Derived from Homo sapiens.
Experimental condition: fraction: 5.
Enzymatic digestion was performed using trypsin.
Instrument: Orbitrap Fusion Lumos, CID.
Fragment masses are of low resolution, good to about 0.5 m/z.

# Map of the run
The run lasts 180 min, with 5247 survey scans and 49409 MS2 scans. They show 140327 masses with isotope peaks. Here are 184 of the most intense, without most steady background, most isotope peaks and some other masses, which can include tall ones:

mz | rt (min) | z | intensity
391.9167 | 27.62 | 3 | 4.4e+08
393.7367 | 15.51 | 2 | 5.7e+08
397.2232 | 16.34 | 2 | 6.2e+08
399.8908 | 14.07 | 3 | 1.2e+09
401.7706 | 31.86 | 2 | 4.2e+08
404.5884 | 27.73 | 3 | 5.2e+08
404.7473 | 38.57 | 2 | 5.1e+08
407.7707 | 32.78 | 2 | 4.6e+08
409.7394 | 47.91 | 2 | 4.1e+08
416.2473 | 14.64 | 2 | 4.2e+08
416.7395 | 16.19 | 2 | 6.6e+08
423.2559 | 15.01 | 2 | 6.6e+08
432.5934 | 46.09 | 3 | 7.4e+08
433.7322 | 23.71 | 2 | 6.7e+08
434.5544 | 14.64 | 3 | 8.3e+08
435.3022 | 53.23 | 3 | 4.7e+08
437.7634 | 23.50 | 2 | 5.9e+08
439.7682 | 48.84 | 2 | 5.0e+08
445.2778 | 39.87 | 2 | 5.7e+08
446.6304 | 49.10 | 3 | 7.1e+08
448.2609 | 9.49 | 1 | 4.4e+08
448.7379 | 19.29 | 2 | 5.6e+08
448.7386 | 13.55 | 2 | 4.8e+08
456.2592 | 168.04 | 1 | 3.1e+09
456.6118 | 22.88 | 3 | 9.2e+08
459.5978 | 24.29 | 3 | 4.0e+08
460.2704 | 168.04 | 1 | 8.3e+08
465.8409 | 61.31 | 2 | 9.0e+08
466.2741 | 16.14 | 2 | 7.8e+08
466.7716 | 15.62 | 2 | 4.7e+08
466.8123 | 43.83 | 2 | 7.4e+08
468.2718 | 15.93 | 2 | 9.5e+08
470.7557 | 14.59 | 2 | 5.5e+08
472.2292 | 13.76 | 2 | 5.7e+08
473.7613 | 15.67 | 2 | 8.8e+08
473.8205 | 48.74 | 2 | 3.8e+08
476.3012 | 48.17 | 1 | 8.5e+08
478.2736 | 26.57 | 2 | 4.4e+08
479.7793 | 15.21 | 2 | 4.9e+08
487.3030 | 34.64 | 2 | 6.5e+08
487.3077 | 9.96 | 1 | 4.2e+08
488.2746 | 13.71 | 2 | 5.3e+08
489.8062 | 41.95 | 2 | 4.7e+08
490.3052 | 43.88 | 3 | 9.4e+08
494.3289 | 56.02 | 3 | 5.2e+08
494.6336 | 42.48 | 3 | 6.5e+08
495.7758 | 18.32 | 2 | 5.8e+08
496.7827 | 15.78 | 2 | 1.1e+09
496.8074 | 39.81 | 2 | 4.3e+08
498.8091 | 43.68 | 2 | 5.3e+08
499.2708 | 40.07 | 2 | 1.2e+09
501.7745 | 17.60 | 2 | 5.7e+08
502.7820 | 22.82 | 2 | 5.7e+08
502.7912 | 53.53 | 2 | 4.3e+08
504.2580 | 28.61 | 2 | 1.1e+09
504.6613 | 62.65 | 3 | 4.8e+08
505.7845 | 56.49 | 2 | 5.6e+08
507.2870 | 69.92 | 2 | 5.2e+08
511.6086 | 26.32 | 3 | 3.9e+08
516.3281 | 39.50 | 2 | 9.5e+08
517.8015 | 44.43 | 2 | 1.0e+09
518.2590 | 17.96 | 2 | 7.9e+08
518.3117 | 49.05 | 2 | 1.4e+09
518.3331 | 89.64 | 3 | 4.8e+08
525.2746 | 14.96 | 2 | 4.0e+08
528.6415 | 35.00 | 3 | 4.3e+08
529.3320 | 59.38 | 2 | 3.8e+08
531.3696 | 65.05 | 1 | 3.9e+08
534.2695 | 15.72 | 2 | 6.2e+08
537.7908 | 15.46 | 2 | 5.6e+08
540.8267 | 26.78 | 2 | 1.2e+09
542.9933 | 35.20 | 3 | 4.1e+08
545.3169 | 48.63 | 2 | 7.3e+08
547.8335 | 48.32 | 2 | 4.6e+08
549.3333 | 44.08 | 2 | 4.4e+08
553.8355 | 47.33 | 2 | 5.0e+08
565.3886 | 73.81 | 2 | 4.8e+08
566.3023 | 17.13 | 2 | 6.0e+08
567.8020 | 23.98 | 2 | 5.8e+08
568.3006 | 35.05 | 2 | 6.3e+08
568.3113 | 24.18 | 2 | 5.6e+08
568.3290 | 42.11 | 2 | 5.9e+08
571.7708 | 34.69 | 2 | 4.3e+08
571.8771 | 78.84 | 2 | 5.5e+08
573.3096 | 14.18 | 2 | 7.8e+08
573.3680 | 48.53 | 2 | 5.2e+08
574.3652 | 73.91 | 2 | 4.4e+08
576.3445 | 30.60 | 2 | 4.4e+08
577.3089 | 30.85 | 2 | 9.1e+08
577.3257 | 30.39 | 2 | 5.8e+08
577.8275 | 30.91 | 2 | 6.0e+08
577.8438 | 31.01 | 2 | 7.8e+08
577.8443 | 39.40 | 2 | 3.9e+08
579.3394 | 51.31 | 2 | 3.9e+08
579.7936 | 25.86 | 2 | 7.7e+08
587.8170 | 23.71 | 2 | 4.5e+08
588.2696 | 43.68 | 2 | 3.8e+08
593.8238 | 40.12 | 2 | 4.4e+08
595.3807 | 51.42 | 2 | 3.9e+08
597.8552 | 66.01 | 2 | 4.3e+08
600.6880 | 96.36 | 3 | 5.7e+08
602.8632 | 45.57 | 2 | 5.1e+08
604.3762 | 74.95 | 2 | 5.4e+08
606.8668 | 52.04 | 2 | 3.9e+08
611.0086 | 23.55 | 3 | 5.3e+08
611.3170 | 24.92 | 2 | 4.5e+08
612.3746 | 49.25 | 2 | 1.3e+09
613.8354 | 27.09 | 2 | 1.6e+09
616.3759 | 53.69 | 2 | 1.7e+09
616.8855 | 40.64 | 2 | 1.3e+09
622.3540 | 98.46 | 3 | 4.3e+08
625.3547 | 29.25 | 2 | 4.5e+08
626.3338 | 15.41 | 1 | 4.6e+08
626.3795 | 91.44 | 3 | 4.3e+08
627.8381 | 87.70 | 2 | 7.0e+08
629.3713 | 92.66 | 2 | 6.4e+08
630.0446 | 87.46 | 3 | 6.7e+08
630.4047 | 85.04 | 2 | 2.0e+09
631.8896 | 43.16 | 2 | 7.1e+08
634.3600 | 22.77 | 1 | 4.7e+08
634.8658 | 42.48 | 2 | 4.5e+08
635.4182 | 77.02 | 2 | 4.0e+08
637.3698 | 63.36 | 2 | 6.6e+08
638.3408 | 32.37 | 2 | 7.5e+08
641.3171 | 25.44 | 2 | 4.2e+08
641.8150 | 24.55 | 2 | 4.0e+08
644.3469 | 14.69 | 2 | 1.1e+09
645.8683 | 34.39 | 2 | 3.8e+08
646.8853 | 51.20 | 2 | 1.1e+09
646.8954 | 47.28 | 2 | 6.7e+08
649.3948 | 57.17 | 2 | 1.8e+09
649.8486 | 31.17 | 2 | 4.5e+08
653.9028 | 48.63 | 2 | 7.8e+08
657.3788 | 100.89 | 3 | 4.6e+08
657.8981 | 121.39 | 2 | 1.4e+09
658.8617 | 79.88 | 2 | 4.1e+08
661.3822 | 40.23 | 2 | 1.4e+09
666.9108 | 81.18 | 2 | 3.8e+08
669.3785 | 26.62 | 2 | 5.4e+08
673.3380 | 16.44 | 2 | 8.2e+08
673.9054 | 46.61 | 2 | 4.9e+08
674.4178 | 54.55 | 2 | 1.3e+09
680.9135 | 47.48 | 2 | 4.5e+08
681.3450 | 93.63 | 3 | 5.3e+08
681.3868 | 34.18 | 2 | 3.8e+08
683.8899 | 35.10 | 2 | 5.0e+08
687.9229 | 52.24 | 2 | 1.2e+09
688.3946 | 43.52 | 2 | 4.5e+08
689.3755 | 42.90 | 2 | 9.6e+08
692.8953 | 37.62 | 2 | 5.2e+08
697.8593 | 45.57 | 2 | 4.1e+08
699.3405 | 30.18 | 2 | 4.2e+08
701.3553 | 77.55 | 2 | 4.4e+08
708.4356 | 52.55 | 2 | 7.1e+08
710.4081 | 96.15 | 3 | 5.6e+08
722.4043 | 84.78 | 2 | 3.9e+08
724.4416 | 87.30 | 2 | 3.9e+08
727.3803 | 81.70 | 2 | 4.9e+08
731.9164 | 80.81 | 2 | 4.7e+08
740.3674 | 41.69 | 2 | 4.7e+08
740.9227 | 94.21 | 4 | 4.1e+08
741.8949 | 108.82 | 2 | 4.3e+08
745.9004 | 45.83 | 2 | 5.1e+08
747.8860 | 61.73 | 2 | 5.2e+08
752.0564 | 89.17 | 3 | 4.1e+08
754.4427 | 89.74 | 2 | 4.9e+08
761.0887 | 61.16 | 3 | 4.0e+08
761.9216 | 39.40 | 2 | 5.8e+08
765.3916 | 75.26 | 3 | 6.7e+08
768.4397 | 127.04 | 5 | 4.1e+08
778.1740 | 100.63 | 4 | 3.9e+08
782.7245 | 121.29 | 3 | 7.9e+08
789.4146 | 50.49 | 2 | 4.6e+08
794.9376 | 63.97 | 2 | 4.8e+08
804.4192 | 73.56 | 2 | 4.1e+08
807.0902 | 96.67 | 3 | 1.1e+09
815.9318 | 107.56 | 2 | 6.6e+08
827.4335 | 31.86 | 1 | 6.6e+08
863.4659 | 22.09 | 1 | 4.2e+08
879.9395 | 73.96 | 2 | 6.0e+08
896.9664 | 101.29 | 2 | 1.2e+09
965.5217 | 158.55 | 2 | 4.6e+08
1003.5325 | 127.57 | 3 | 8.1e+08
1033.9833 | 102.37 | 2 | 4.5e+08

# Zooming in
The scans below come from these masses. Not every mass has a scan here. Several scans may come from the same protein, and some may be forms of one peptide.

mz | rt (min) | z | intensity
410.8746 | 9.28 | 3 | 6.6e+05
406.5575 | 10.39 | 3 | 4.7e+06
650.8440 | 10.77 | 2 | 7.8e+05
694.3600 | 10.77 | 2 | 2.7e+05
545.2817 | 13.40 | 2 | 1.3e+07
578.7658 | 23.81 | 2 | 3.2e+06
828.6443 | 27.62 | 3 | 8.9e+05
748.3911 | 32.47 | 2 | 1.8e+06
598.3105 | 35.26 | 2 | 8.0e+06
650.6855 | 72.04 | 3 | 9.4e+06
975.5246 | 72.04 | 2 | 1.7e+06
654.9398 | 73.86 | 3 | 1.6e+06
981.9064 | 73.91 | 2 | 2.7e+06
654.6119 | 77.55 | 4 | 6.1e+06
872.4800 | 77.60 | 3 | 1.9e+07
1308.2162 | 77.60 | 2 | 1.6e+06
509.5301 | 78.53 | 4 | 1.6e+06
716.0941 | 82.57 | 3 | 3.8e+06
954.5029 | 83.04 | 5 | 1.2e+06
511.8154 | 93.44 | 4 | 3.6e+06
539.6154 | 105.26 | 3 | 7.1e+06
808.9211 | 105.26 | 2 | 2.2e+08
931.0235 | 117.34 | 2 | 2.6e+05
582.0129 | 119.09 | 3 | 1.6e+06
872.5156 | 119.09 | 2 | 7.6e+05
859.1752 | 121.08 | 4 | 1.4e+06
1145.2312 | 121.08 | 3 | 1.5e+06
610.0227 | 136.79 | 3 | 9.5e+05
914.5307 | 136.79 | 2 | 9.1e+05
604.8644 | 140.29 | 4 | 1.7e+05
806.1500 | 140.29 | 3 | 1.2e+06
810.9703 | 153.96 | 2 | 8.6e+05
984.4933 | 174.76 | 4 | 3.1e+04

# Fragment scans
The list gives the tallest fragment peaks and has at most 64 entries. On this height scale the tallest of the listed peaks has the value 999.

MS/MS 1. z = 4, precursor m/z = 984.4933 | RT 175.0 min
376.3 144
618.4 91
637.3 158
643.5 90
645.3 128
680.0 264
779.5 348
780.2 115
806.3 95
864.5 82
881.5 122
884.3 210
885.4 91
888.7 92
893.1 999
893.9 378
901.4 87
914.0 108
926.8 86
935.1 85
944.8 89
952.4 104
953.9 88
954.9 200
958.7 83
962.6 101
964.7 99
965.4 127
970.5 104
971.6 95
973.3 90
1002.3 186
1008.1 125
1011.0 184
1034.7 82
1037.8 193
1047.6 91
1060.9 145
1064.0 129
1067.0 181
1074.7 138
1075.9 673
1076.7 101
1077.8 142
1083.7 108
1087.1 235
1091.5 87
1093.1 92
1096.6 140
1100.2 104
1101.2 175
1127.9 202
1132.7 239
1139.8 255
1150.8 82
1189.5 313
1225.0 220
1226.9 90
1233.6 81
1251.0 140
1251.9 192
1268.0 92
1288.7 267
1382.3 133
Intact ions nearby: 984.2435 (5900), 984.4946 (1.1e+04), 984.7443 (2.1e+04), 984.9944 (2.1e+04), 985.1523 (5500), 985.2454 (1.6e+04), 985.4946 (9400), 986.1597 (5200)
Candidate peptides:
- (tmt)-AGSSLTSFQWRPS(ph)GHQGLGAQLAETRDPQDAK(tmt) | 25%
- (tmt)-AGSSLTS(ph)FQWRPSGHQGLGAQLAETRDPQDAK(tmt) | 20%
- (tmt)-AGS(ph)SLTSFQWRPSGHQGLGAQLAETRDPQDAK(tmt) | 10%
- (tmt)-AGSS(ph)LTSFQWRPSGHQGLGAQLAETRDPQDAK(tmt) | 10%
Same sequence; the site is what is uncertain.
Source protein: Spectrin beta chain, non-erythrocytic 5 (SPTBN5, Q9NRC6), if the peptide is right
Identified fragments (first sequence): 376.3 -> y1 +K(tmt), 1288.7 -> y9, 1064.0 -> y26^3, 645.3 -> b5, 954.9 -> b15^2, 1047.6 -> b17^2 +QG, 1132.7 -> b19^2 +LG, 779.5 -> b20^3 +A, 962.6 -> b8-H2O, 1083.7 -> b19-H3PO4^2

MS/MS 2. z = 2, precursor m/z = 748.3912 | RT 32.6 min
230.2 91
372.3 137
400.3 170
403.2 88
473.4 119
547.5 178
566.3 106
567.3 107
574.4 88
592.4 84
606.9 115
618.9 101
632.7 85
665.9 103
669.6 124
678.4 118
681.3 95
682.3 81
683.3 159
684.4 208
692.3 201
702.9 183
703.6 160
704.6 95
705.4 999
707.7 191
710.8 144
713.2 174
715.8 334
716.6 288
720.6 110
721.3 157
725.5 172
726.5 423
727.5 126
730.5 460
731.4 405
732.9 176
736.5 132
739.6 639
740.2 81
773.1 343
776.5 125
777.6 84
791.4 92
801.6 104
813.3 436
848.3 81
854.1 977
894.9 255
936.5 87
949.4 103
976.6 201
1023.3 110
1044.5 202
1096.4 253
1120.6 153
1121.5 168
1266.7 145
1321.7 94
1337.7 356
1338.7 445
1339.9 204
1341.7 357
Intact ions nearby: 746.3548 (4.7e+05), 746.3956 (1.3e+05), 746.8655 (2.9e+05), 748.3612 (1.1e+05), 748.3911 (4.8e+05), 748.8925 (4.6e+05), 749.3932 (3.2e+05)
Candidate peptides:
- (tmt)-GIC(cam)C(cam)AGTGNK(tmt) | 99%
Source protein: 26S proteasome non-ATPase regulatory subunit 1 (PSMD1, Q99460)
Identified fragments: 547.5 -> y3 +GNK(tmt), 705.4 -> y5 +GT, 776.5 -> y6 +A, 936.5 -> y7 +C(cam), 1096.4 -> y8 +C(cam), 400.3 -> b2 +(tmt)-GI, 791.4 -> b5 +C(cam)C(cam)A, 848.3 -> b6 +G, 949.4 -> b7 +T, 1120.6 -> b9 +GN, 473.4 -> y2-NH3, 372.3 -> a2, 692.3 -> a4, 739.6 -> parent-H2O^2

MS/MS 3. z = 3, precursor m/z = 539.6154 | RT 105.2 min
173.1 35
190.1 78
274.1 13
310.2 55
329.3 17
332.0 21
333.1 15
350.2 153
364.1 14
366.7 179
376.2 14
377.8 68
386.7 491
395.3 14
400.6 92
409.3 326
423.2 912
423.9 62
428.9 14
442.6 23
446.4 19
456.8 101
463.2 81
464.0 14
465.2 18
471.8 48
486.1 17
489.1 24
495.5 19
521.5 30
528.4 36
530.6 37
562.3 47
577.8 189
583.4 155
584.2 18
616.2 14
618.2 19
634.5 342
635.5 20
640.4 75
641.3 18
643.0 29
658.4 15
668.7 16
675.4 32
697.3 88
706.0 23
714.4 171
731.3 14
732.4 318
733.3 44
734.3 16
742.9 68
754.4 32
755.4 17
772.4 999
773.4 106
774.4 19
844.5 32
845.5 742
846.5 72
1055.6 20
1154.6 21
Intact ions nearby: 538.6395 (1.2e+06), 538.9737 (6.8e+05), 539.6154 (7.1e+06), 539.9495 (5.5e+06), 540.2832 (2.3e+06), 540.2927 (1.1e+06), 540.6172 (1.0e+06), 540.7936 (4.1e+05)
Candidate peptides:
- (tmt)-VC(cam)ENIPIVLC(cam)GN | 99%
Source protein: GTP-binding nuclear protein Ran (RAN, P62826)
Identified fragments: 190.1 -> y2 +GN, 350.2 -> y3 +C(cam), 463.2 -> y4 +L, 562.3 -> y5 +V, 675.4 -> y6 +I, 772.4 -> y7 +P, 732.4 -> b4, 366.7 -> b4^2, 845.5 -> b5 +I, 423.2 -> b5^2, 471.8 -> b6^2 +P, 1055.6 -> b7 +I, 528.4 -> b7^2, 1154.6 -> b8 +V, 577.8 -> b8^2, 634.5 -> b9^2 +L, 742.9 -> b11^2 +C(cam)G, 173.1 -> y2-NH3, 332.0 -> y3-H2O, 377.8 -> y7-H2O^2, 714.4 -> b4-H2O or b10^2, 464.0 -> y4+i, 733.3 -> b4+i, 773.4 -> y7+i, 846.5 -> b5+i

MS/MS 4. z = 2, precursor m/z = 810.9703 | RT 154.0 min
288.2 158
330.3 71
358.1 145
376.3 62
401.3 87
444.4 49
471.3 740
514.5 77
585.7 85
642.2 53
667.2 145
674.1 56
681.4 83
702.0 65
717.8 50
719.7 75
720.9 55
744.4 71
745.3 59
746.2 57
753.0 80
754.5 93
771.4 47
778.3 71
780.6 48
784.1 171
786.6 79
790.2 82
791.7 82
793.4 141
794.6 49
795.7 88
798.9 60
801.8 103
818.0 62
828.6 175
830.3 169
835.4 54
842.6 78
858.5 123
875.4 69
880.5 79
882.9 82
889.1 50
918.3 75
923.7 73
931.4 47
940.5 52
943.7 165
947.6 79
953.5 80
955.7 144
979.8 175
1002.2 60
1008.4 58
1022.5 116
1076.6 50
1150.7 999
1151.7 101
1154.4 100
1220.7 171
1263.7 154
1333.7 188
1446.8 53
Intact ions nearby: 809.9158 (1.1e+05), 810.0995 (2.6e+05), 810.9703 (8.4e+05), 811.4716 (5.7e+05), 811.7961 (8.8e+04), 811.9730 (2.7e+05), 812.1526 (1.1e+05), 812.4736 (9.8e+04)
Candidate peptides:
- (tmt)-QLPIFC(triox)QLILR | 90%
Source protein: Inverted formin-2 (INF2, Q27J81)
Identified fragments: 288.2 -> y2 +LR, 401.3 -> y3 +I, 514.5 -> y4 +L, 793.4 -> y6 +C(triox)Q, 940.5 -> y7 +F, 1150.7 -> y9 +PI, 1263.7 -> y10 +L, 358.1 -> b1 +(tmt)-Q, 471.3 -> b2 +L, 681.4 -> b4 +PI, 828.6 -> b5 +F, 1220.7 -> b8 +C(triox)QL, 1333.7 -> b9 +I, 1446.8 -> b10 +L, 330.3 -> a1, 801.8 -> parent-H2O^2, 1151.7 -> y9+i

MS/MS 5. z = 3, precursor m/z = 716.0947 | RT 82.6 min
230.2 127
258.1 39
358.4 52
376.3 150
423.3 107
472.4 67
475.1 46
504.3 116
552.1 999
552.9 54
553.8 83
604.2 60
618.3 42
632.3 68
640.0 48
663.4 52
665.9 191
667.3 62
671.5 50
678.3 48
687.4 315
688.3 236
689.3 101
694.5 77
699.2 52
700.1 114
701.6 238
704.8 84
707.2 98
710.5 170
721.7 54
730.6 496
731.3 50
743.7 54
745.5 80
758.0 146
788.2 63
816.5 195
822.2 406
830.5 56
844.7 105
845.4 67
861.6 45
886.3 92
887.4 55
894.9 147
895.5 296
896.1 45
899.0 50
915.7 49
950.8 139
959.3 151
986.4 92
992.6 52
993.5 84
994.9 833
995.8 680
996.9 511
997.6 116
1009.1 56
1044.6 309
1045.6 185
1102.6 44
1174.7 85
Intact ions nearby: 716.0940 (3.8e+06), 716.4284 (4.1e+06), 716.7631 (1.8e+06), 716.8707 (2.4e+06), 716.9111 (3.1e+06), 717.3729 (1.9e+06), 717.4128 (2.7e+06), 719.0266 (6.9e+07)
Candidate peptides:
- (tmt)-QTLDELDK(tmt)LQQK(tmt) | 99%
Source protein: Hyaluronan mediated motility receptor (HMMR, O75330)
Identified fragments: 376.3 -> y1 +K(tmt), 504.3 -> y2 +Q, 632.3 -> y3 +Q, 745.5 -> y4 +L, 552.1 -> y5^2 +K(tmt), 665.9 -> y7^2 +LD, 730.6 -> y8^2 +E, 788.2 -> y9^2 +D, 844.7 -> y10^2 +L, 895.5 -> y11^2 +T, 230.2 -> b2^2 +(tmt)-QT, 687.4 -> b4 +LD, 816.5 -> b5 +E, 1044.6 -> b7 +LD, 701.6 -> b8^2 +K(tmt), 758.0 -> b9^2 +L, 822.2 -> b10^2 +Q, 886.3 -> b11^2 or y11-H2O^2, 710.5 -> parent-H2O^3, 1045.6 -> b7+i

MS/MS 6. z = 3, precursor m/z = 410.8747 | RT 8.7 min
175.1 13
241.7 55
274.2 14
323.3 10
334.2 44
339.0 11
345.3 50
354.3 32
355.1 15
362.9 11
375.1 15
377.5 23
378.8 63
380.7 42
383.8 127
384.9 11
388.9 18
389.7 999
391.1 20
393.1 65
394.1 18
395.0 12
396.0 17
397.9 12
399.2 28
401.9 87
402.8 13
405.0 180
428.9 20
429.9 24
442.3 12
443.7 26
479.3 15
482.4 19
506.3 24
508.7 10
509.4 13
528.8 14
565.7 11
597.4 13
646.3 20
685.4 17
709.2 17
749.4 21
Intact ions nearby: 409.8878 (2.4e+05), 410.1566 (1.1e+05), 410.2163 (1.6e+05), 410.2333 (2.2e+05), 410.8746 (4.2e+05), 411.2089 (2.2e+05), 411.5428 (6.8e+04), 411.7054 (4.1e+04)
Candidate peptides:
- (tmt)-M(ox)EQDHAVR | 99%
Source protein: Serine/threonine-protein kinase 10 (STK10, O94804)
Identified fragments: 345.3 -> y3 +AVR, 241.7 -> y4^2 +H, 506.3 -> b2 +(tmt)-M(ox)E, 749.4 -> b4 +QD, 443.7 -> b5^2 +H, 354.3 -> y6-H2O^2, 405.0 -> parent-H2O^3

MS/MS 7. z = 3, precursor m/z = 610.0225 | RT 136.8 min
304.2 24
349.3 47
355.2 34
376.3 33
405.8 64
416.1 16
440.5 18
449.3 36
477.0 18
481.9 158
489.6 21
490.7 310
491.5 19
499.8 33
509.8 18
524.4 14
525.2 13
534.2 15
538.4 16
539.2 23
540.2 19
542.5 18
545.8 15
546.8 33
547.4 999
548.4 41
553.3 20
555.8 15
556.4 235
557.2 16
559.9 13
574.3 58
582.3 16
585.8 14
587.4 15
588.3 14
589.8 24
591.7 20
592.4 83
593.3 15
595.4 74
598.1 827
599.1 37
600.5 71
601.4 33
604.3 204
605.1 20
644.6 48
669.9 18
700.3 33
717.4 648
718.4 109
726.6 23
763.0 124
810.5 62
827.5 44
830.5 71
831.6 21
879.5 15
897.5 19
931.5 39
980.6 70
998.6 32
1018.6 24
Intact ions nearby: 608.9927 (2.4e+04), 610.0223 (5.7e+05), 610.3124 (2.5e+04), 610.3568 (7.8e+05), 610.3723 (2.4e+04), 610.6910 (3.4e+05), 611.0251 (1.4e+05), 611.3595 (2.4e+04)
Candidate peptides:
- (tmt)-LVSAPLSTIINWER | 99%
Source protein: Chromodomain-helicase-DNA-binding protein 4 (CHD4, Q14839) (or a close relative)
Identified fragments: 304.2 -> y2 +ER, 604.3 -> y4 +NW, 717.4 -> y5 +I, 830.5 -> y6 +I, 931.5 -> y7 +T, 1018.6 -> y8 +S, 600.5 -> b4, 810.5 -> b6 +PL, 449.3 -> b7^2 +S, 998.6 -> b8 +T, 499.8 -> b8^2, 556.4 -> b9^2 +I, 763.0 -> b12^2 +INW, 827.5 -> b13^2 +E, 980.6 -> b8-H2O, 490.7 -> b8-H2O^2, 547.4 -> b9-H2O^2, 601.4 -> b4+i, 605.1 -> y4+i, 718.4 -> y5+i, 831.6 -> y6+i

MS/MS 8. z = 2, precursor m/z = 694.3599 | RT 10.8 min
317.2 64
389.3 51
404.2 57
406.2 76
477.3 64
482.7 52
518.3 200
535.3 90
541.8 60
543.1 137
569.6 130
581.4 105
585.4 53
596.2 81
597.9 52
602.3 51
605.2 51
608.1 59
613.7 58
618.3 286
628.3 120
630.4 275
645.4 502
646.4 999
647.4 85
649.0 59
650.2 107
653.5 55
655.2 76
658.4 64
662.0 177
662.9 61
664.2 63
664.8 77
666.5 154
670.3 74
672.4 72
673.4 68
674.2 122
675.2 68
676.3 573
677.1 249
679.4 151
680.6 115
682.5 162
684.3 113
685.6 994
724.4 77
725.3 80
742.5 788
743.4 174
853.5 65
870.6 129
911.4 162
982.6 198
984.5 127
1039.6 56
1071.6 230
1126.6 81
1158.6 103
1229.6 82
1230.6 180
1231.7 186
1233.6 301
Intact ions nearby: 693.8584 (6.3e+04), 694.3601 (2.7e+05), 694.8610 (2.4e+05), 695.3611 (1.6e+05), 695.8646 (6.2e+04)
Candidate peptides:
- (tmt)-SSNQPPAAGSSR | 99%
Source protein: Inverted formin-2 (INF2, Q27J81)
Identified fragments: 406.2 -> y4, 477.3 -> y5 +A, 645.4 -> y7 +PA, 742.5 -> y8 +P, 870.6 -> y9 +Q, 984.5 -> y10 +N, 1071.6 -> y11 +S, 317.2 -> b1 +(tmt)-S, 404.2 -> b2 +S, 518.3 -> b3 +N, 646.4 -> b4 +Q, 743.4 -> b5 +P, 911.4 -> b7 +PA, 982.6 -> b8 +A, 1039.6 -> b9 +G, 1126.6 -> b10 +S, 389.3 -> y4-NH3, 724.4 -> y8-H2O, 853.5 -> y9-NH3, 618.3 -> a4, 628.3 -> b4-H2O or y7-NH3, 685.6 -> parent-H2O^2, 647.4 -> b4+i

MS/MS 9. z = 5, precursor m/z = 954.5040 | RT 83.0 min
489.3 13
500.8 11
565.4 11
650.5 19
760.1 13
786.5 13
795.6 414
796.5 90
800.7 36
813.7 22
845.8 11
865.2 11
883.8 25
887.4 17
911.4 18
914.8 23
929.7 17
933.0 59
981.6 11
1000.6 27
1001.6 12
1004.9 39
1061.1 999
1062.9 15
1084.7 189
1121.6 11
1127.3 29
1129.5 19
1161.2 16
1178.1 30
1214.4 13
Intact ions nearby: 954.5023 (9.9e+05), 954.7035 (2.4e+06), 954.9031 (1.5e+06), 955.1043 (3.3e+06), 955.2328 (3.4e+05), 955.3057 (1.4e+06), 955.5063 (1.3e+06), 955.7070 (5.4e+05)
Candidate peptides:
- (tmt)-STAPETAIEC(cam)TQAPAPASEDEK(tmt)VVVEPPEGEEK(tmt)VEK(tmt) | 90%
Source protein: Chromodomain-helicase-DNA-binding protein 4 (CHD4, Q14839)
Identified fragments: 800.7 -> y10^2, 914.8 -> y12^2 +VE, 1061.1 -> y23^3, 1084.7 -> y24^3 +A, 1127.3 -> y25^3 +Q, 1000.6 -> b8, 795.6 -> b13^2, 1001.6 -> b8+i

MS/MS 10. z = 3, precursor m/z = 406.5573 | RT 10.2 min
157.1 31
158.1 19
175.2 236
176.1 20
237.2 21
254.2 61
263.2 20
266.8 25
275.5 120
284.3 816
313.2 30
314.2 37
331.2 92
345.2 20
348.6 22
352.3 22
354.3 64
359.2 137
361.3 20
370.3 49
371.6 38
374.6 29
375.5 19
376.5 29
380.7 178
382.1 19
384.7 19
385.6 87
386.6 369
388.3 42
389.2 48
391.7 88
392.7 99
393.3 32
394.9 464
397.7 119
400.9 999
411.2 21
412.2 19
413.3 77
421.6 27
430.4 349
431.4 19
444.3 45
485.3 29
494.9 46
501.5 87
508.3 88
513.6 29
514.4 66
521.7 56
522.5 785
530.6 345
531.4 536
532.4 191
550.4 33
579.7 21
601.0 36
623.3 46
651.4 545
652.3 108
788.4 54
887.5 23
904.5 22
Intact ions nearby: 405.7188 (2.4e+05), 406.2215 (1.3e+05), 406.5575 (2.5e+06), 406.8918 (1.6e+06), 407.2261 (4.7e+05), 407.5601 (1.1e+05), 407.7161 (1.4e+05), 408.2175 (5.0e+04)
Candidate peptides:
- (tmt)-EYEHVRR | 99%
Source protein: Serine/threonine-protein kinase 10 (STK10, O94804)
Identified fragments: 175.2 -> y1 +R, 331.2 -> y2 +R, 430.4 -> y3 +V, 284.3 -> y4^2 +H, 359.2 -> b1 +(tmt)-E, 651.4 -> b3 +YE, 788.4 -> b4 +H, 394.9 -> b4^2, 887.5 -> b5 +V, 444.3 -> b5^2, 522.5 -> b6^2 +R, 157.1 -> y1-H2O, 313.2 -> y2-H2O, 314.2 -> y2-NH3, 550.4 -> y4-NH3, 385.6 -> b4-H2O^2, 623.3 -> a3, 400.9 -> parent-H2O^3, 431.4 -> y3+i, 652.3 -> b3+i

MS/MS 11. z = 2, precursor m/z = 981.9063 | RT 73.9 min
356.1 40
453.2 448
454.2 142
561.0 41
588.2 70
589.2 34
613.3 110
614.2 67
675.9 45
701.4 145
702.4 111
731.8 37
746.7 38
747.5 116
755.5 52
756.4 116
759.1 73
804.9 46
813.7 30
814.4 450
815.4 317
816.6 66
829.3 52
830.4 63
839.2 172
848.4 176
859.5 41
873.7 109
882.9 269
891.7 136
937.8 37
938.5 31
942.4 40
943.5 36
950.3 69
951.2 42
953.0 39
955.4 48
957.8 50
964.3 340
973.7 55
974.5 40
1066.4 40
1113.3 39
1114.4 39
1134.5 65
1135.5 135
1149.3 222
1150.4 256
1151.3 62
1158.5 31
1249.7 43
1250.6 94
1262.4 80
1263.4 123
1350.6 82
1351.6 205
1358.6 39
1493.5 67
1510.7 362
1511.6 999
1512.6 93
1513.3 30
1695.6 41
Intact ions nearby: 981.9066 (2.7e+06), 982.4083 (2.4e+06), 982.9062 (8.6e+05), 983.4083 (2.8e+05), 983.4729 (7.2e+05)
Candidate peptides:
- (tmt)-DGGELLC(cam)C(cam)DTC(cam)PSSY | 99%
Source protein: Chromodomain-helicase-DNA-binding protein 4 (CHD4, Q14839)
Identified fragments: 356.1 -> y3 +SSY, 453.2 -> y4 +P, 613.3 -> y5 +C(cam), 829.3 -> y7 +DT, 1149.3 -> y9 +C(cam)C(cam), 1262.4 -> y10 +L, 588.2 -> b4, 701.4 -> b5 +L, 814.4 -> b6 +L, 974.5 -> b7 +C(cam), 1134.5 -> b8 +C(cam), 1249.7 -> b9 +D, 1350.6 -> b10 +T, 1510.7 -> b11 +C(cam), 454.2 -> y4+i, 589.2 -> b4+i

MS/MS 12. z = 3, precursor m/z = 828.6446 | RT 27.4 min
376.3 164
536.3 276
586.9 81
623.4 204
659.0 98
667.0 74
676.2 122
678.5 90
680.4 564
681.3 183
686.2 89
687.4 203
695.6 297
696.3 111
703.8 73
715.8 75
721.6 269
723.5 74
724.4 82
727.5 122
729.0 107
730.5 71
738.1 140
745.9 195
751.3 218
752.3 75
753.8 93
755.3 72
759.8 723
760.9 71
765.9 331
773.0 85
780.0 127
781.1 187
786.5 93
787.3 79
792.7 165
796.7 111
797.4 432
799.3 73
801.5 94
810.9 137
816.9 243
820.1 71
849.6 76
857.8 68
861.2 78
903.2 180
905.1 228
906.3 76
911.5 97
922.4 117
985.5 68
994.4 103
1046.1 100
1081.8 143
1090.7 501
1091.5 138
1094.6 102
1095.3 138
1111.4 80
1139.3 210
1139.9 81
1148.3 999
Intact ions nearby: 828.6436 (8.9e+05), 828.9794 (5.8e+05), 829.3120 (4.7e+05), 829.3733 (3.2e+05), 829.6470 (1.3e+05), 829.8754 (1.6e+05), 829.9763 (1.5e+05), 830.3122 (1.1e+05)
Candidate peptides:
- (ac)-M(ox)DPNC(cam)SC(cam)ATGGSC(cam)SC(cam)ASSC(cam)K(tmt) | 99%
Source protein: Metallothionein-1L (MT1L, Q93083)
Identified fragments: 376.3 -> y1 +K(tmt), 536.3 -> y2 +C(cam), 623.4 -> y3 +S, 667.0 -> y10^2, 695.6 -> y11^2 +G, 745.9 -> y12^2 +T, 905.1 -> y15^2 +SC(cam)A, 1090.7 -> y18^2 +PNC(cam), 1148.3 -> y19^2 +D, 676.2 -> b5, 994.4 -> b8 +SC(cam)A, 1095.3 -> b9 +T, 729.0 -> b13^2, 922.4 -> b17-H2O^2, 1046.1 -> b19-H2O^2

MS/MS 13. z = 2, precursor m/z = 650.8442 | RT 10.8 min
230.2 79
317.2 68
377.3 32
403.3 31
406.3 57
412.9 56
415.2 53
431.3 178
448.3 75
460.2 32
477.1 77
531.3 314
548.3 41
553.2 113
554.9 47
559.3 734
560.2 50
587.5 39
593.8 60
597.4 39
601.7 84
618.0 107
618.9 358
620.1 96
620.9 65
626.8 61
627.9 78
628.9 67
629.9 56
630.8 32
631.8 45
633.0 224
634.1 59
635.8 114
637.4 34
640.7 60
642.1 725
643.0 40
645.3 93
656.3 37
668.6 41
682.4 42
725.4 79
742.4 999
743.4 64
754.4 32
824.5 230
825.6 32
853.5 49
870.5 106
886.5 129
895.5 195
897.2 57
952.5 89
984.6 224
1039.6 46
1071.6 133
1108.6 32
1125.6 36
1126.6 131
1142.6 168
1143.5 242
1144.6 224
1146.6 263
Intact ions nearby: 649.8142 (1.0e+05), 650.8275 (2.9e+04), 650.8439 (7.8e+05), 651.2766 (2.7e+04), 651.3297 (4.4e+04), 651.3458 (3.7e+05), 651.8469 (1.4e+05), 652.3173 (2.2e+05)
Relative to scan 8, the neutral mass is about 87.03 Da lighter. The two peak together, so the shorter may have broken off the longer in the ion source. The peaks in common include scan 8's b1, y4, y7, y8, y9 and y10. Moved by the same mass: scan 8's b3 to 431.3 (b2 here), b4 to 559.3 (b3 here), b5 to 656.3 (b4 here), b7 to 824.5 (b6 here), b8 to 895.5 (b7 here).
Candidate peptides:
- (tmt)-SNQPPAAGSSR | 99%
Source protein: Inverted formin-2 (INF2, Q27J81)
Identified fragments: 406.3 -> y4, 548.3 -> y6 +AA, 645.3 -> y7 +P, 742.4 -> y8 +P, 870.5 -> y9 +Q, 984.6 -> y10 +N, 317.2 -> b1 +(tmt)-S, 431.3 -> b2 +N, 559.3 -> b3 +Q, 656.3 -> b4 +P, 824.5 -> b6 +PA, 895.5 -> b7 +A, 952.5 -> b8 +G, 1039.6 -> b9 +S, 1126.6 -> b10 +S, 460.2 -> y5-NH3, 853.5 -> y9-NH3, 1108.6 -> b10-H2O, 403.3 -> a2, 531.3 -> a3, 642.1 -> parent-H2O^2, 560.2 -> b3+i, 743.4 -> y8+i, 825.6 -> b6+i

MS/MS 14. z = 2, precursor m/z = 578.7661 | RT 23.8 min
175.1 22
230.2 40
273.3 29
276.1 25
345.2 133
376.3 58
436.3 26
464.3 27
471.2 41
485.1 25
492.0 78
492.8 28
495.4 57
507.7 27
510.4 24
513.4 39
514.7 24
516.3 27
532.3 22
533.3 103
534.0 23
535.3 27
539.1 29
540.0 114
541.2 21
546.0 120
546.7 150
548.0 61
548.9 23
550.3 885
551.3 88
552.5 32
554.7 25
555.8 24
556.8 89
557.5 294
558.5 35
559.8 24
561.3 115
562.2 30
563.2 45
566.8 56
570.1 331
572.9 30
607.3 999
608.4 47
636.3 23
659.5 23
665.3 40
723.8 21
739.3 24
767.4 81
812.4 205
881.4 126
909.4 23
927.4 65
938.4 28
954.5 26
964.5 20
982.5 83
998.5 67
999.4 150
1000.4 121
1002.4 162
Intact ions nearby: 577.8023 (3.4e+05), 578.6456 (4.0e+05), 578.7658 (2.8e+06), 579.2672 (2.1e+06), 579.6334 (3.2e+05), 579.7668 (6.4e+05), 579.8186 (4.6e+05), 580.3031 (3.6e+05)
Candidate peptides:
- (tmt)-DFDC(cam)NTR | 99%
Source protein: Gap junction beta-5 protein (GJB5, O95377)
Identified fragments: 175.1 -> y1 +R, 276.1 -> y2 +T, 550.3 -> y4 +C(cam)N, 665.3 -> y5 +D, 812.4 -> y6 +F, 345.2 -> b1 +(tmt)-D, 607.3 -> b3 +FD, 767.4 -> b4 +C(cam), 881.4 -> b5 +N, 982.5 -> b6 +T, 532.3 -> y4-H2O, 533.3 -> y4-NH3, 964.5 -> b6-H2O, 464.3 -> a2, 954.5 -> a6, 570.1 -> parent-H2O^2, 551.3 -> y4+i, 608.4 -> b3+i

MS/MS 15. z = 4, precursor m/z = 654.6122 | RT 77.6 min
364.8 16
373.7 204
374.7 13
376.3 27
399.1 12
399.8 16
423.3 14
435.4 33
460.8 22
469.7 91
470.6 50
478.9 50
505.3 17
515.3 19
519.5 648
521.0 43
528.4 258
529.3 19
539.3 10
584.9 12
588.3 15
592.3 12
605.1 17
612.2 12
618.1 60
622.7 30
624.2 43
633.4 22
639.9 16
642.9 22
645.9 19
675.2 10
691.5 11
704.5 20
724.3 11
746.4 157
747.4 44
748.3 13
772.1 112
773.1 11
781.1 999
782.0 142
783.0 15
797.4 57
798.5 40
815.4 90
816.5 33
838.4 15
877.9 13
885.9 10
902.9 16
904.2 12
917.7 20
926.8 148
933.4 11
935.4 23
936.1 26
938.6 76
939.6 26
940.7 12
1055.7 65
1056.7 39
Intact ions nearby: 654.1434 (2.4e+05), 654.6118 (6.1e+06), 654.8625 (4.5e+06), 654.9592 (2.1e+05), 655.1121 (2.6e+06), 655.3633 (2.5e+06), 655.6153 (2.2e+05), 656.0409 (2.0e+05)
Candidate peptides:
- (tmt)-TVGTPIASVPGSTNTGTVPGSEK(tmt) | 90%
Source protein: 26S proteasome non-ATPase regulatory subunit 1 (PSMD1, Q99460)
Identified fragments: 376.3 -> y1 +K(tmt), 746.4 -> y5, 373.7 -> y5^2, 781.1 -> y14^2, 1055.7 -> b9, 528.4 -> b9^2, 935.4 -> b18^2, 772.1 -> y14-H2O^2, 938.6 -> b8-H2O, 519.5 -> b9-H2O^2, 926.8 -> b18-H2O^2, 939.6 -> b8-H2O+i, 1056.7 -> b9+i

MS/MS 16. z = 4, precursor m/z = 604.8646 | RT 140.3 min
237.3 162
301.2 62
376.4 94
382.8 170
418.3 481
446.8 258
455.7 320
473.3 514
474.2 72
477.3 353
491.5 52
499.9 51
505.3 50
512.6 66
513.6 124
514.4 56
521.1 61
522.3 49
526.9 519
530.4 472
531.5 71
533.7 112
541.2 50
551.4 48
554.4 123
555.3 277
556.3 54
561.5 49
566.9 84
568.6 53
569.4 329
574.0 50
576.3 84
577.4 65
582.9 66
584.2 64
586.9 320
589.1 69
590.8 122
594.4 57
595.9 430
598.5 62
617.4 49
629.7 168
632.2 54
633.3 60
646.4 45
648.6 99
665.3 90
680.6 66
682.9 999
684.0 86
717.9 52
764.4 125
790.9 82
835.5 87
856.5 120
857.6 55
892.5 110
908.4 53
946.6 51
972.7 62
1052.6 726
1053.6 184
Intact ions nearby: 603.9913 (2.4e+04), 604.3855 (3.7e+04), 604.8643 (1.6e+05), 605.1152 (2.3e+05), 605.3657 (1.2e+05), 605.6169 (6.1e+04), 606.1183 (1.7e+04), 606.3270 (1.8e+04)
Candidate peptides:
- (tmt)-WLVIDPVPAAVPTQVAGPK(tmt) | 90%
Source protein: Coiled-coil and C2 domain-containing protein 1A (CC2D1A, Q6P1N0)
Identified fragments: 376.4 -> y1 +K(tmt), 473.3 -> y2 +P, 237.3 -> y2^2, 530.4 -> y3 +G, 301.2 -> y4^2 +A, 682.9 -> y12^2, 856.5 -> b5, 477.3 -> b6^2 +P, 1052.6 -> b7 +V, 526.9 -> b7^2, 646.4 -> b10^2 +PAA, 972.7 -> b17^2, 554.4 -> y9-H2O^2, 474.2 -> y2+i, 531.5 -> y3+i, 857.6 -> b5+i, 1053.6 -> b7+i

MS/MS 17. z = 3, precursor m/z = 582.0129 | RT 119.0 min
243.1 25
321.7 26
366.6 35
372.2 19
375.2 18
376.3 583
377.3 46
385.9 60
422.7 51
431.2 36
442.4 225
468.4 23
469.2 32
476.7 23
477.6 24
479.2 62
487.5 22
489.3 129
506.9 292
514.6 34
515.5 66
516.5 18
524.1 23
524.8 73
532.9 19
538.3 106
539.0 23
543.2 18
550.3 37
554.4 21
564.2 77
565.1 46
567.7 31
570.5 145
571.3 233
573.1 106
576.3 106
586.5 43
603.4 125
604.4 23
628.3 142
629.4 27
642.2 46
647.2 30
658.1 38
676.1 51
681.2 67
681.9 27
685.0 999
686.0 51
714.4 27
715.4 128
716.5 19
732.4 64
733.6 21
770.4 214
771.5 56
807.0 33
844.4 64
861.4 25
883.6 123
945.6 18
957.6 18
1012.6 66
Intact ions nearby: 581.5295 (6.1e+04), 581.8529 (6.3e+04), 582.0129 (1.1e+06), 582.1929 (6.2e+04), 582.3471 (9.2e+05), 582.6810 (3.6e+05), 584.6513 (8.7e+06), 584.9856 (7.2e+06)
Candidate peptides:
- (tmt)-LDIAQLEENLK(tmt) | 99%
Source protein: Hyaluronan mediated motility receptor (HMMR, O75330)
Identified fragments: 376.3 -> y1 +K(tmt), 489.3 -> y2 +L, 603.4 -> y3 +N, 732.4 -> y4 +E, 861.4 -> y5 +E, 431.2 -> y5^2, 770.4 -> b5, 385.9 -> b5^2, 883.6 -> b6 +L, 442.4 -> b6^2, 1012.6 -> b7 +E, 506.9 -> b7^2, 628.3 -> b9^2 +EN, 685.0 -> b10^2 +L, 714.4 -> y4-H2O, 715.4 -> y4-NH3, 844.4 -> y5-NH3, 571.3 -> b3 or b8^2, 576.3 -> parent-H2O^3, 377.3 -> y1+i, 604.4 -> y3+i, 716.5 -> y4-NH3+i, 733.6 -> y4+i, 771.5 -> b5+i

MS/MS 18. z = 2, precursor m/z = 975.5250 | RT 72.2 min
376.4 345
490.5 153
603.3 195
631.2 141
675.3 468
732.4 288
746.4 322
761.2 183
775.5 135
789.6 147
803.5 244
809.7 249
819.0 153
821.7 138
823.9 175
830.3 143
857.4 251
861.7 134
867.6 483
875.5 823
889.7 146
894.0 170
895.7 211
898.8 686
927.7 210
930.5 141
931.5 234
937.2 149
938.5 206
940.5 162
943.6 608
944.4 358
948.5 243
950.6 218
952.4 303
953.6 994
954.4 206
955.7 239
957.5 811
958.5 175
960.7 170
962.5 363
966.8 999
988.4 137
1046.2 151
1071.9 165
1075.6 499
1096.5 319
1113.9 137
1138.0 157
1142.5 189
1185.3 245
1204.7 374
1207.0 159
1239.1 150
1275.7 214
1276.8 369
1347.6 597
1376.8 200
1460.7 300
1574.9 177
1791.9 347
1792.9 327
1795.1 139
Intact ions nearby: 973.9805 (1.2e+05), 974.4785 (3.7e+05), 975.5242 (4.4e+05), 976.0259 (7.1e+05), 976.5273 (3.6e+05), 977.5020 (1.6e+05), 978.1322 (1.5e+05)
Candidate peptides:
- (tmt)-ENTTAELTEEINK(tmt) | 99%
Source protein: Hyaluronan mediated motility receptor (HMMR, O75330)
Identified fragments: 376.4 -> y1 +K(tmt), 490.5 -> y2 +N, 603.3 -> y3 +I, 732.4 -> y4 +E, 861.7 -> y5 +E, 962.5 -> y6 +T, 1075.6 -> y7 +L, 1204.7 -> y8 +E, 1275.7 -> y9 +A, 1376.8 -> y10 +T, 675.3 -> b4, 746.4 -> b5 +A, 875.5 -> b6 +E, 988.4 -> b7 +L, 1347.6 -> b10 +TEE, 1460.7 -> b11 +I, 857.4 -> b6-H2O, 1574.9 -> b12 or y12-NH3, 966.8 -> parent-H2O^2

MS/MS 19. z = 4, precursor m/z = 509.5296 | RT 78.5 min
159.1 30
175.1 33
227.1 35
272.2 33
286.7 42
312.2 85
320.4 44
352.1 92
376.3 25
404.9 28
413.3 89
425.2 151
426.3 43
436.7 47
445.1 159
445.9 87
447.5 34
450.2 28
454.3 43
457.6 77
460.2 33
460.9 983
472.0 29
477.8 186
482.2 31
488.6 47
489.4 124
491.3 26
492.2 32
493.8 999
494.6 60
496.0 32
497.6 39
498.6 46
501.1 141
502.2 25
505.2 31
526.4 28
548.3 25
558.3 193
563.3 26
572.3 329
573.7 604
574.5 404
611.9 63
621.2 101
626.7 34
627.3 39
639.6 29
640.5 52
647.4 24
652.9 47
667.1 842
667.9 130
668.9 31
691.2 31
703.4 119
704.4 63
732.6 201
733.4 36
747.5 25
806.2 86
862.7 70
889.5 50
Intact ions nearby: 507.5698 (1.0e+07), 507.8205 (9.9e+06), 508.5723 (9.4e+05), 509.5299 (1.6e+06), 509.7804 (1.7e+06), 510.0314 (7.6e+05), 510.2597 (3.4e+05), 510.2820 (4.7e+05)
Candidate peptides:
- (tmt)-YGIK(tmt)PEWMM(ox)IHR | 99%
Source protein: Chromodomain-helicase-DNA-binding protein 4 (CHD4, Q14839) (or a close relative)
Identified fragments: 175.1 -> y1 +R, 312.2 -> y2 +H, 425.2 -> y3 +I, 572.3 -> y4 +M(ox), 703.4 -> y5 +M, 352.1 -> y5^2, 889.5 -> y6 +W, 445.1 -> y6^2, 558.3 -> y8^2 +PE, 450.2 -> b2 +(tmt)-YG, 563.3 -> b3 +I, 460.9 -> b4^2 +K(tmt), 573.7 -> b6^2 +PE, 667.1 -> b7^2 +W, 732.6 -> b8^2 +M, 806.2 -> b9^2 +M(ox), 862.7 -> b10^2 +I, 621.2 -> b11^3 +H, 159.1 -> immonium W, 426.3 -> y3+i, 704.4 -> y5+i

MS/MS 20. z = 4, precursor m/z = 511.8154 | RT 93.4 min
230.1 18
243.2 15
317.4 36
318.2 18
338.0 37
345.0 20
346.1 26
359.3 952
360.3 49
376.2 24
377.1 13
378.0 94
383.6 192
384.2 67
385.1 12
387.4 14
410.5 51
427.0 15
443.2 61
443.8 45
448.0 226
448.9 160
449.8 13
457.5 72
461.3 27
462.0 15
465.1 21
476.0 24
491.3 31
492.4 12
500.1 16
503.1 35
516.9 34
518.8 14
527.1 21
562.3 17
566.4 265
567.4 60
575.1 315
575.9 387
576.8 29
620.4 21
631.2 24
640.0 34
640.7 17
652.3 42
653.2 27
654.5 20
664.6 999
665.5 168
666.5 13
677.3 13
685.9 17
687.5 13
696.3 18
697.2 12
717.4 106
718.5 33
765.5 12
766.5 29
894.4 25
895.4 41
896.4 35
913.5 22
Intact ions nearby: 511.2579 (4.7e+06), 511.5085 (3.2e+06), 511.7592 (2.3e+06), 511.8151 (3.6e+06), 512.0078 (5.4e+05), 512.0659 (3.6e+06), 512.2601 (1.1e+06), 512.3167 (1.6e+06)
Candidate peptides:
- (tmt)-FNALK(tmt)VPVPEDK(tmt) | 99%
Source protein: ATP synthase peripheral stalk subunit d, mitochondrial (ATP5PD, O75947)
Identified fragments: 376.2 -> y1 +K(tmt), 620.4 -> y3 +ED, 717.4 -> y4 +P, 913.5 -> y6 +PV, 566.4 -> b6^2, 664.6 -> b8^2 +PV, 359.3 -> y4^2 or y1-NH3, 718.5 -> y4+i

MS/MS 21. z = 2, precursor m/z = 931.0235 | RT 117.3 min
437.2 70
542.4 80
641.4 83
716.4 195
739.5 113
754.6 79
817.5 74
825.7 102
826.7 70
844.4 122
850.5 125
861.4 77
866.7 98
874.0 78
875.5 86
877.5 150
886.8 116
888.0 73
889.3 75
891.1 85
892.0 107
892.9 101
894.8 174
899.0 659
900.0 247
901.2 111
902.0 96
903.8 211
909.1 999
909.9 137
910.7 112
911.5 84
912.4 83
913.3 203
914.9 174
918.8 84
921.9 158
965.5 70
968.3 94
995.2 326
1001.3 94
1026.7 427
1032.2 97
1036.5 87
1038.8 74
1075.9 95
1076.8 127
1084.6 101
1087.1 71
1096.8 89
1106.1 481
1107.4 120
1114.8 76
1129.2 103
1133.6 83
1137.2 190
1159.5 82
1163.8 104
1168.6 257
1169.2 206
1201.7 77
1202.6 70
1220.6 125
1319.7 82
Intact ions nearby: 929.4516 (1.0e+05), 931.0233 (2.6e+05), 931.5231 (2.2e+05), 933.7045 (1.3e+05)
Candidate peptides:
- (tmt)-AQLVLAAC(cam)ESLLTSR | 90%
Source protein: Inverted formin-2 (INF2, Q27J81)
Identified fragments: 965.5 -> y8, 1036.5 -> y9 +A, 1107.4 -> y10 +A, 1220.6 -> y11 +L, 1319.7 -> y12 +V, 542.4 -> b3 +(tmt)-AQL, 641.4 -> b4 +V, 754.6 -> b5 +L, 825.7 -> b6 +A, 1168.6 -> b9-NH3, 921.9 -> parent-H2O^2, 826.7 -> b6+i

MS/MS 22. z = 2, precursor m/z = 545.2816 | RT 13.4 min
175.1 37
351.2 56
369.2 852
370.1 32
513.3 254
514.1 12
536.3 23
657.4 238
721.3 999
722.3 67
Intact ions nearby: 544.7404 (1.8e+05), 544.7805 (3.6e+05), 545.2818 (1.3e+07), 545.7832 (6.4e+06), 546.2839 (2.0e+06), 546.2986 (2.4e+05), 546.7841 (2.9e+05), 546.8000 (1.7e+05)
Candidate peptides:
- (tmt)-AASM(ox)DPPR | 90%
Source protein: Inverted formin-2 (INF2, Q27J81)
Identified fragments: 175.1 -> y1 +R, 369.2 -> y3 +PP, 721.3 -> b5, 351.2 -> y3-H2O, 536.3 -> parent-H2O^2, 370.1 -> y3+i, 722.3 -> b5+i

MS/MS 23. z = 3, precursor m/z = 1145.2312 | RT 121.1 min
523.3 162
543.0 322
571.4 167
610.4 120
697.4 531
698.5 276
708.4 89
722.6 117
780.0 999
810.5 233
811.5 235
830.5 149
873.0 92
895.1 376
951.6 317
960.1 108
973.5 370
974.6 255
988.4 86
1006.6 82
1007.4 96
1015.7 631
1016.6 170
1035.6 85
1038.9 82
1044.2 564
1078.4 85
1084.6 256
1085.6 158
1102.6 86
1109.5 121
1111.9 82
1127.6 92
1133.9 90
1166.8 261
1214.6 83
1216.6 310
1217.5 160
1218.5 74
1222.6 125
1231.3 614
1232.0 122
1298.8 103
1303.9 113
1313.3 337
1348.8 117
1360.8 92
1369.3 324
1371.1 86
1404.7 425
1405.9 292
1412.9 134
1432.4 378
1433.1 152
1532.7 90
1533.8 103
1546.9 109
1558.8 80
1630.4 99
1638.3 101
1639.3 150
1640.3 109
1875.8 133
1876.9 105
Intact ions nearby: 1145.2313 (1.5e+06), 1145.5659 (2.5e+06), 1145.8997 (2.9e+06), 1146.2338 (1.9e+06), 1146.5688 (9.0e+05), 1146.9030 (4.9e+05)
Candidate peptides:
- (tmt)-LLDRNQDETEDTELQGMNEYLSSFK(tmt) | 99%
Source protein: Chromodomain-helicase-DNA-binding protein 4 (CHD4, Q14839)
Identified fragments: 523.3 -> y2 +FK(tmt), 610.4 -> y3 +S, 697.4 -> y4 +S, 810.5 -> y5 +L, 973.5 -> y6 +Y, 1102.6 -> y7 +E, 1216.6 -> y8 +N, 1404.7 -> y10 +GM, 1532.7 -> y11 +Q, 1875.8 -> y14 +TEL, 1432.4 -> y22^2, 571.4 -> b3 +(tmt)-LLD, 1084.6 -> b7, 543.0 -> b7^2, 722.6 -> b10^2 +ETE, 1558.8 -> b11 +D, 780.0 -> b11^2, 830.5 -> b12^2 +T, 895.1 -> b13^2 +E, 951.6 -> b14^2 +L, 1015.7 -> b15^2 +Q, 1044.2 -> b16^2 +G, 1109.5 -> b17^2 +M, 1231.3 -> b19^2 +NE, 1369.3 -> b21^2 +YL, 1412.9 -> b22^2 +S, 1006.6 -> b15-H2O^2, 1166.8 -> b18^2 or y18-H2O^2, 698.5 -> y4+i, 974.6 -> y6+i, 1085.6 -> b7+i, 1217.5 -> y8+i, 1405.9 -> y10+i, 1533.8 -> y11+i, 1876.9 -> y14+i

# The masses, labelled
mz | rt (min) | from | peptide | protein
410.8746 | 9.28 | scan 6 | (tmt)-M(ox)EQDHAVR | STK10
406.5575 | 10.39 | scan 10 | (tmt)-EYEHVRR | STK10
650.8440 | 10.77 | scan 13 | (tmt)-SNQPPAAGSSR | INF2
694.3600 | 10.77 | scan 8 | (tmt)-SSNQPPAAGSSR | INF2
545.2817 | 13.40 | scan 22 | (tmt)-AASM(ox)DPPR | INF2
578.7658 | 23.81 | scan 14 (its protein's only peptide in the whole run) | (tmt)-DFDC(cam)NTR | GJB5 (rests on one peptide)
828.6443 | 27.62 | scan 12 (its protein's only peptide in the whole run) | (ac)-M(ox)DPNC(cam)SC(cam)ATGGSC(cam)SC(cam)ASSC(cam)K(tmt) | MT1L (rests on one peptide)
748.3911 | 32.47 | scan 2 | (tmt)-GIC(cam)C(cam)AGTGNK(tmt) | PSMD1
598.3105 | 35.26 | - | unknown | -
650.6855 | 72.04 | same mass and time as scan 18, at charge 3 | (tmt)-ENTTAELTEEINK(tmt) | HMMR
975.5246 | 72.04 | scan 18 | (tmt)-ENTTAELTEEINK(tmt) | HMMR
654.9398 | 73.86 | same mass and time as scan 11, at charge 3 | (tmt)-DGGELLC(cam)C(cam)DTC(cam)PSSY | CHD4
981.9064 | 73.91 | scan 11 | (tmt)-DGGELLC(cam)C(cam)DTC(cam)PSSY | CHD4
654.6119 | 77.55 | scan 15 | (tmt)-TVGTPIASVPGSTNTGTVPGSEK(tmt) | PSMD1
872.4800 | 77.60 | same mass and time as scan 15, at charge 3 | (tmt)-TVGTPIASVPGSTNTGTVPGSEK(tmt) | PSMD1
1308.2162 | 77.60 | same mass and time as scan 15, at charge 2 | (tmt)-TVGTPIASVPGSTNTGTVPGSEK(tmt) | PSMD1
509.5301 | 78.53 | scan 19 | (tmt)-YGIK(tmt)PEWMM(ox)IHR | CHD4 (or a close relative)
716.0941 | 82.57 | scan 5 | (tmt)-QTLDELDK(tmt)LQQK(tmt) | HMMR
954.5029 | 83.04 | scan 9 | (tmt)-STAPETAIEC(cam)TQAPAPASEDEK(tmt)VVVEPPEGEEK(tmt)VEK(tmt) | CHD4
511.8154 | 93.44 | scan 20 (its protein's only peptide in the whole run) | (tmt)-FNALK(tmt)VPVPEDK(tmt) | ATP5PD (rests on one peptide)
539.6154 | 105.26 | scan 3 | (tmt)-VC(cam)ENIPIVLC(cam)GN | RAN
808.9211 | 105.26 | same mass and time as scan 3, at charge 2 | (tmt)-VC(cam)ENIPIVLC(cam)GN | RAN
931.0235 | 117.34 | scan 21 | (tmt)-AQLVLAAC(cam)ESLLTSR | INF2
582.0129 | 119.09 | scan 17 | (tmt)-LDIAQLEENLK(tmt) | HMMR
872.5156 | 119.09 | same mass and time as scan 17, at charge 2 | (tmt)-LDIAQLEENLK(tmt) | HMMR
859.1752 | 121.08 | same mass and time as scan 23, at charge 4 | (tmt)-LLDRNQDETEDTELQGMNEYLSSFK(tmt) | CHD4
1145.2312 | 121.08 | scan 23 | (tmt)-LLDRNQDETEDTELQGMNEYLSSFK(tmt) | CHD4
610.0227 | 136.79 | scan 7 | (tmt)-LVSAPLSTIINWER | CHD4 (or a close relative)
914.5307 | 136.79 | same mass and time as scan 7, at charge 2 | (tmt)-LVSAPLSTIINWER | CHD4 (or a close relative)
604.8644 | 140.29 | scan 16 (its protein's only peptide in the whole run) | (tmt)-WLVIDPVPAAVPTQVAGPK(tmt) | CC2D1A (rests on one peptide)
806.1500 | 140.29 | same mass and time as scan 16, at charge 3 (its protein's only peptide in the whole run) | (tmt)-WLVIDPVPAAVPTQVAGPK(tmt) | CC2D1A (rests on one peptide)
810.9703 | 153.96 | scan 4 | (tmt)-QLPIFC(triox)QLILR | INF2
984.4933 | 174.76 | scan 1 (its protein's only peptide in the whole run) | (tmt)-AGSSLTSFQWRPS(ph)GHQGLGAQLAETRDPQDAK(tmt) (only a guess) | SPTBN5, if the peptide is right (rests on one peptide)

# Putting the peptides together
- Scans 2 and 15: 2 peptides of 26S proteasome non-ATPase regulatory subunit 1 (PSMD1, Q99460). These scans cover residues 270-292 and 657-666 of its 953 residues.
- Scans 4, 8, 13, 21 and 22: 5 peptides of Inverted formin-2 (INF2, Q27J81). These scans cover residues 738-763, 1002-1009 and 1117-1128 of its 1249 residues.
- Scans 5, 17 and 18: 3 peptides of Hyaluronan mediated motility receptor (HMMR, O75330). These scans cover residues 252-262, 380-391 and 566-578 of its 724 residues.
- Scans 6 and 10: 2 peptides of Serine/threonine-protein kinase 10 (STK10, O94804). These scans cover residues 22-28 and 627-634 of its 968 residues.
- Scans 7, 9, 11, 19 and 23: 5 peptides of Chromodomain-helicase-DNA-binding protein 4 (CHD4, Q14839). These scans cover residues 457-471, 615-626, 779-792, 1257-1281 and 1585-1620 of its 1912 residues. 2 of the peptides could also come from a close relative.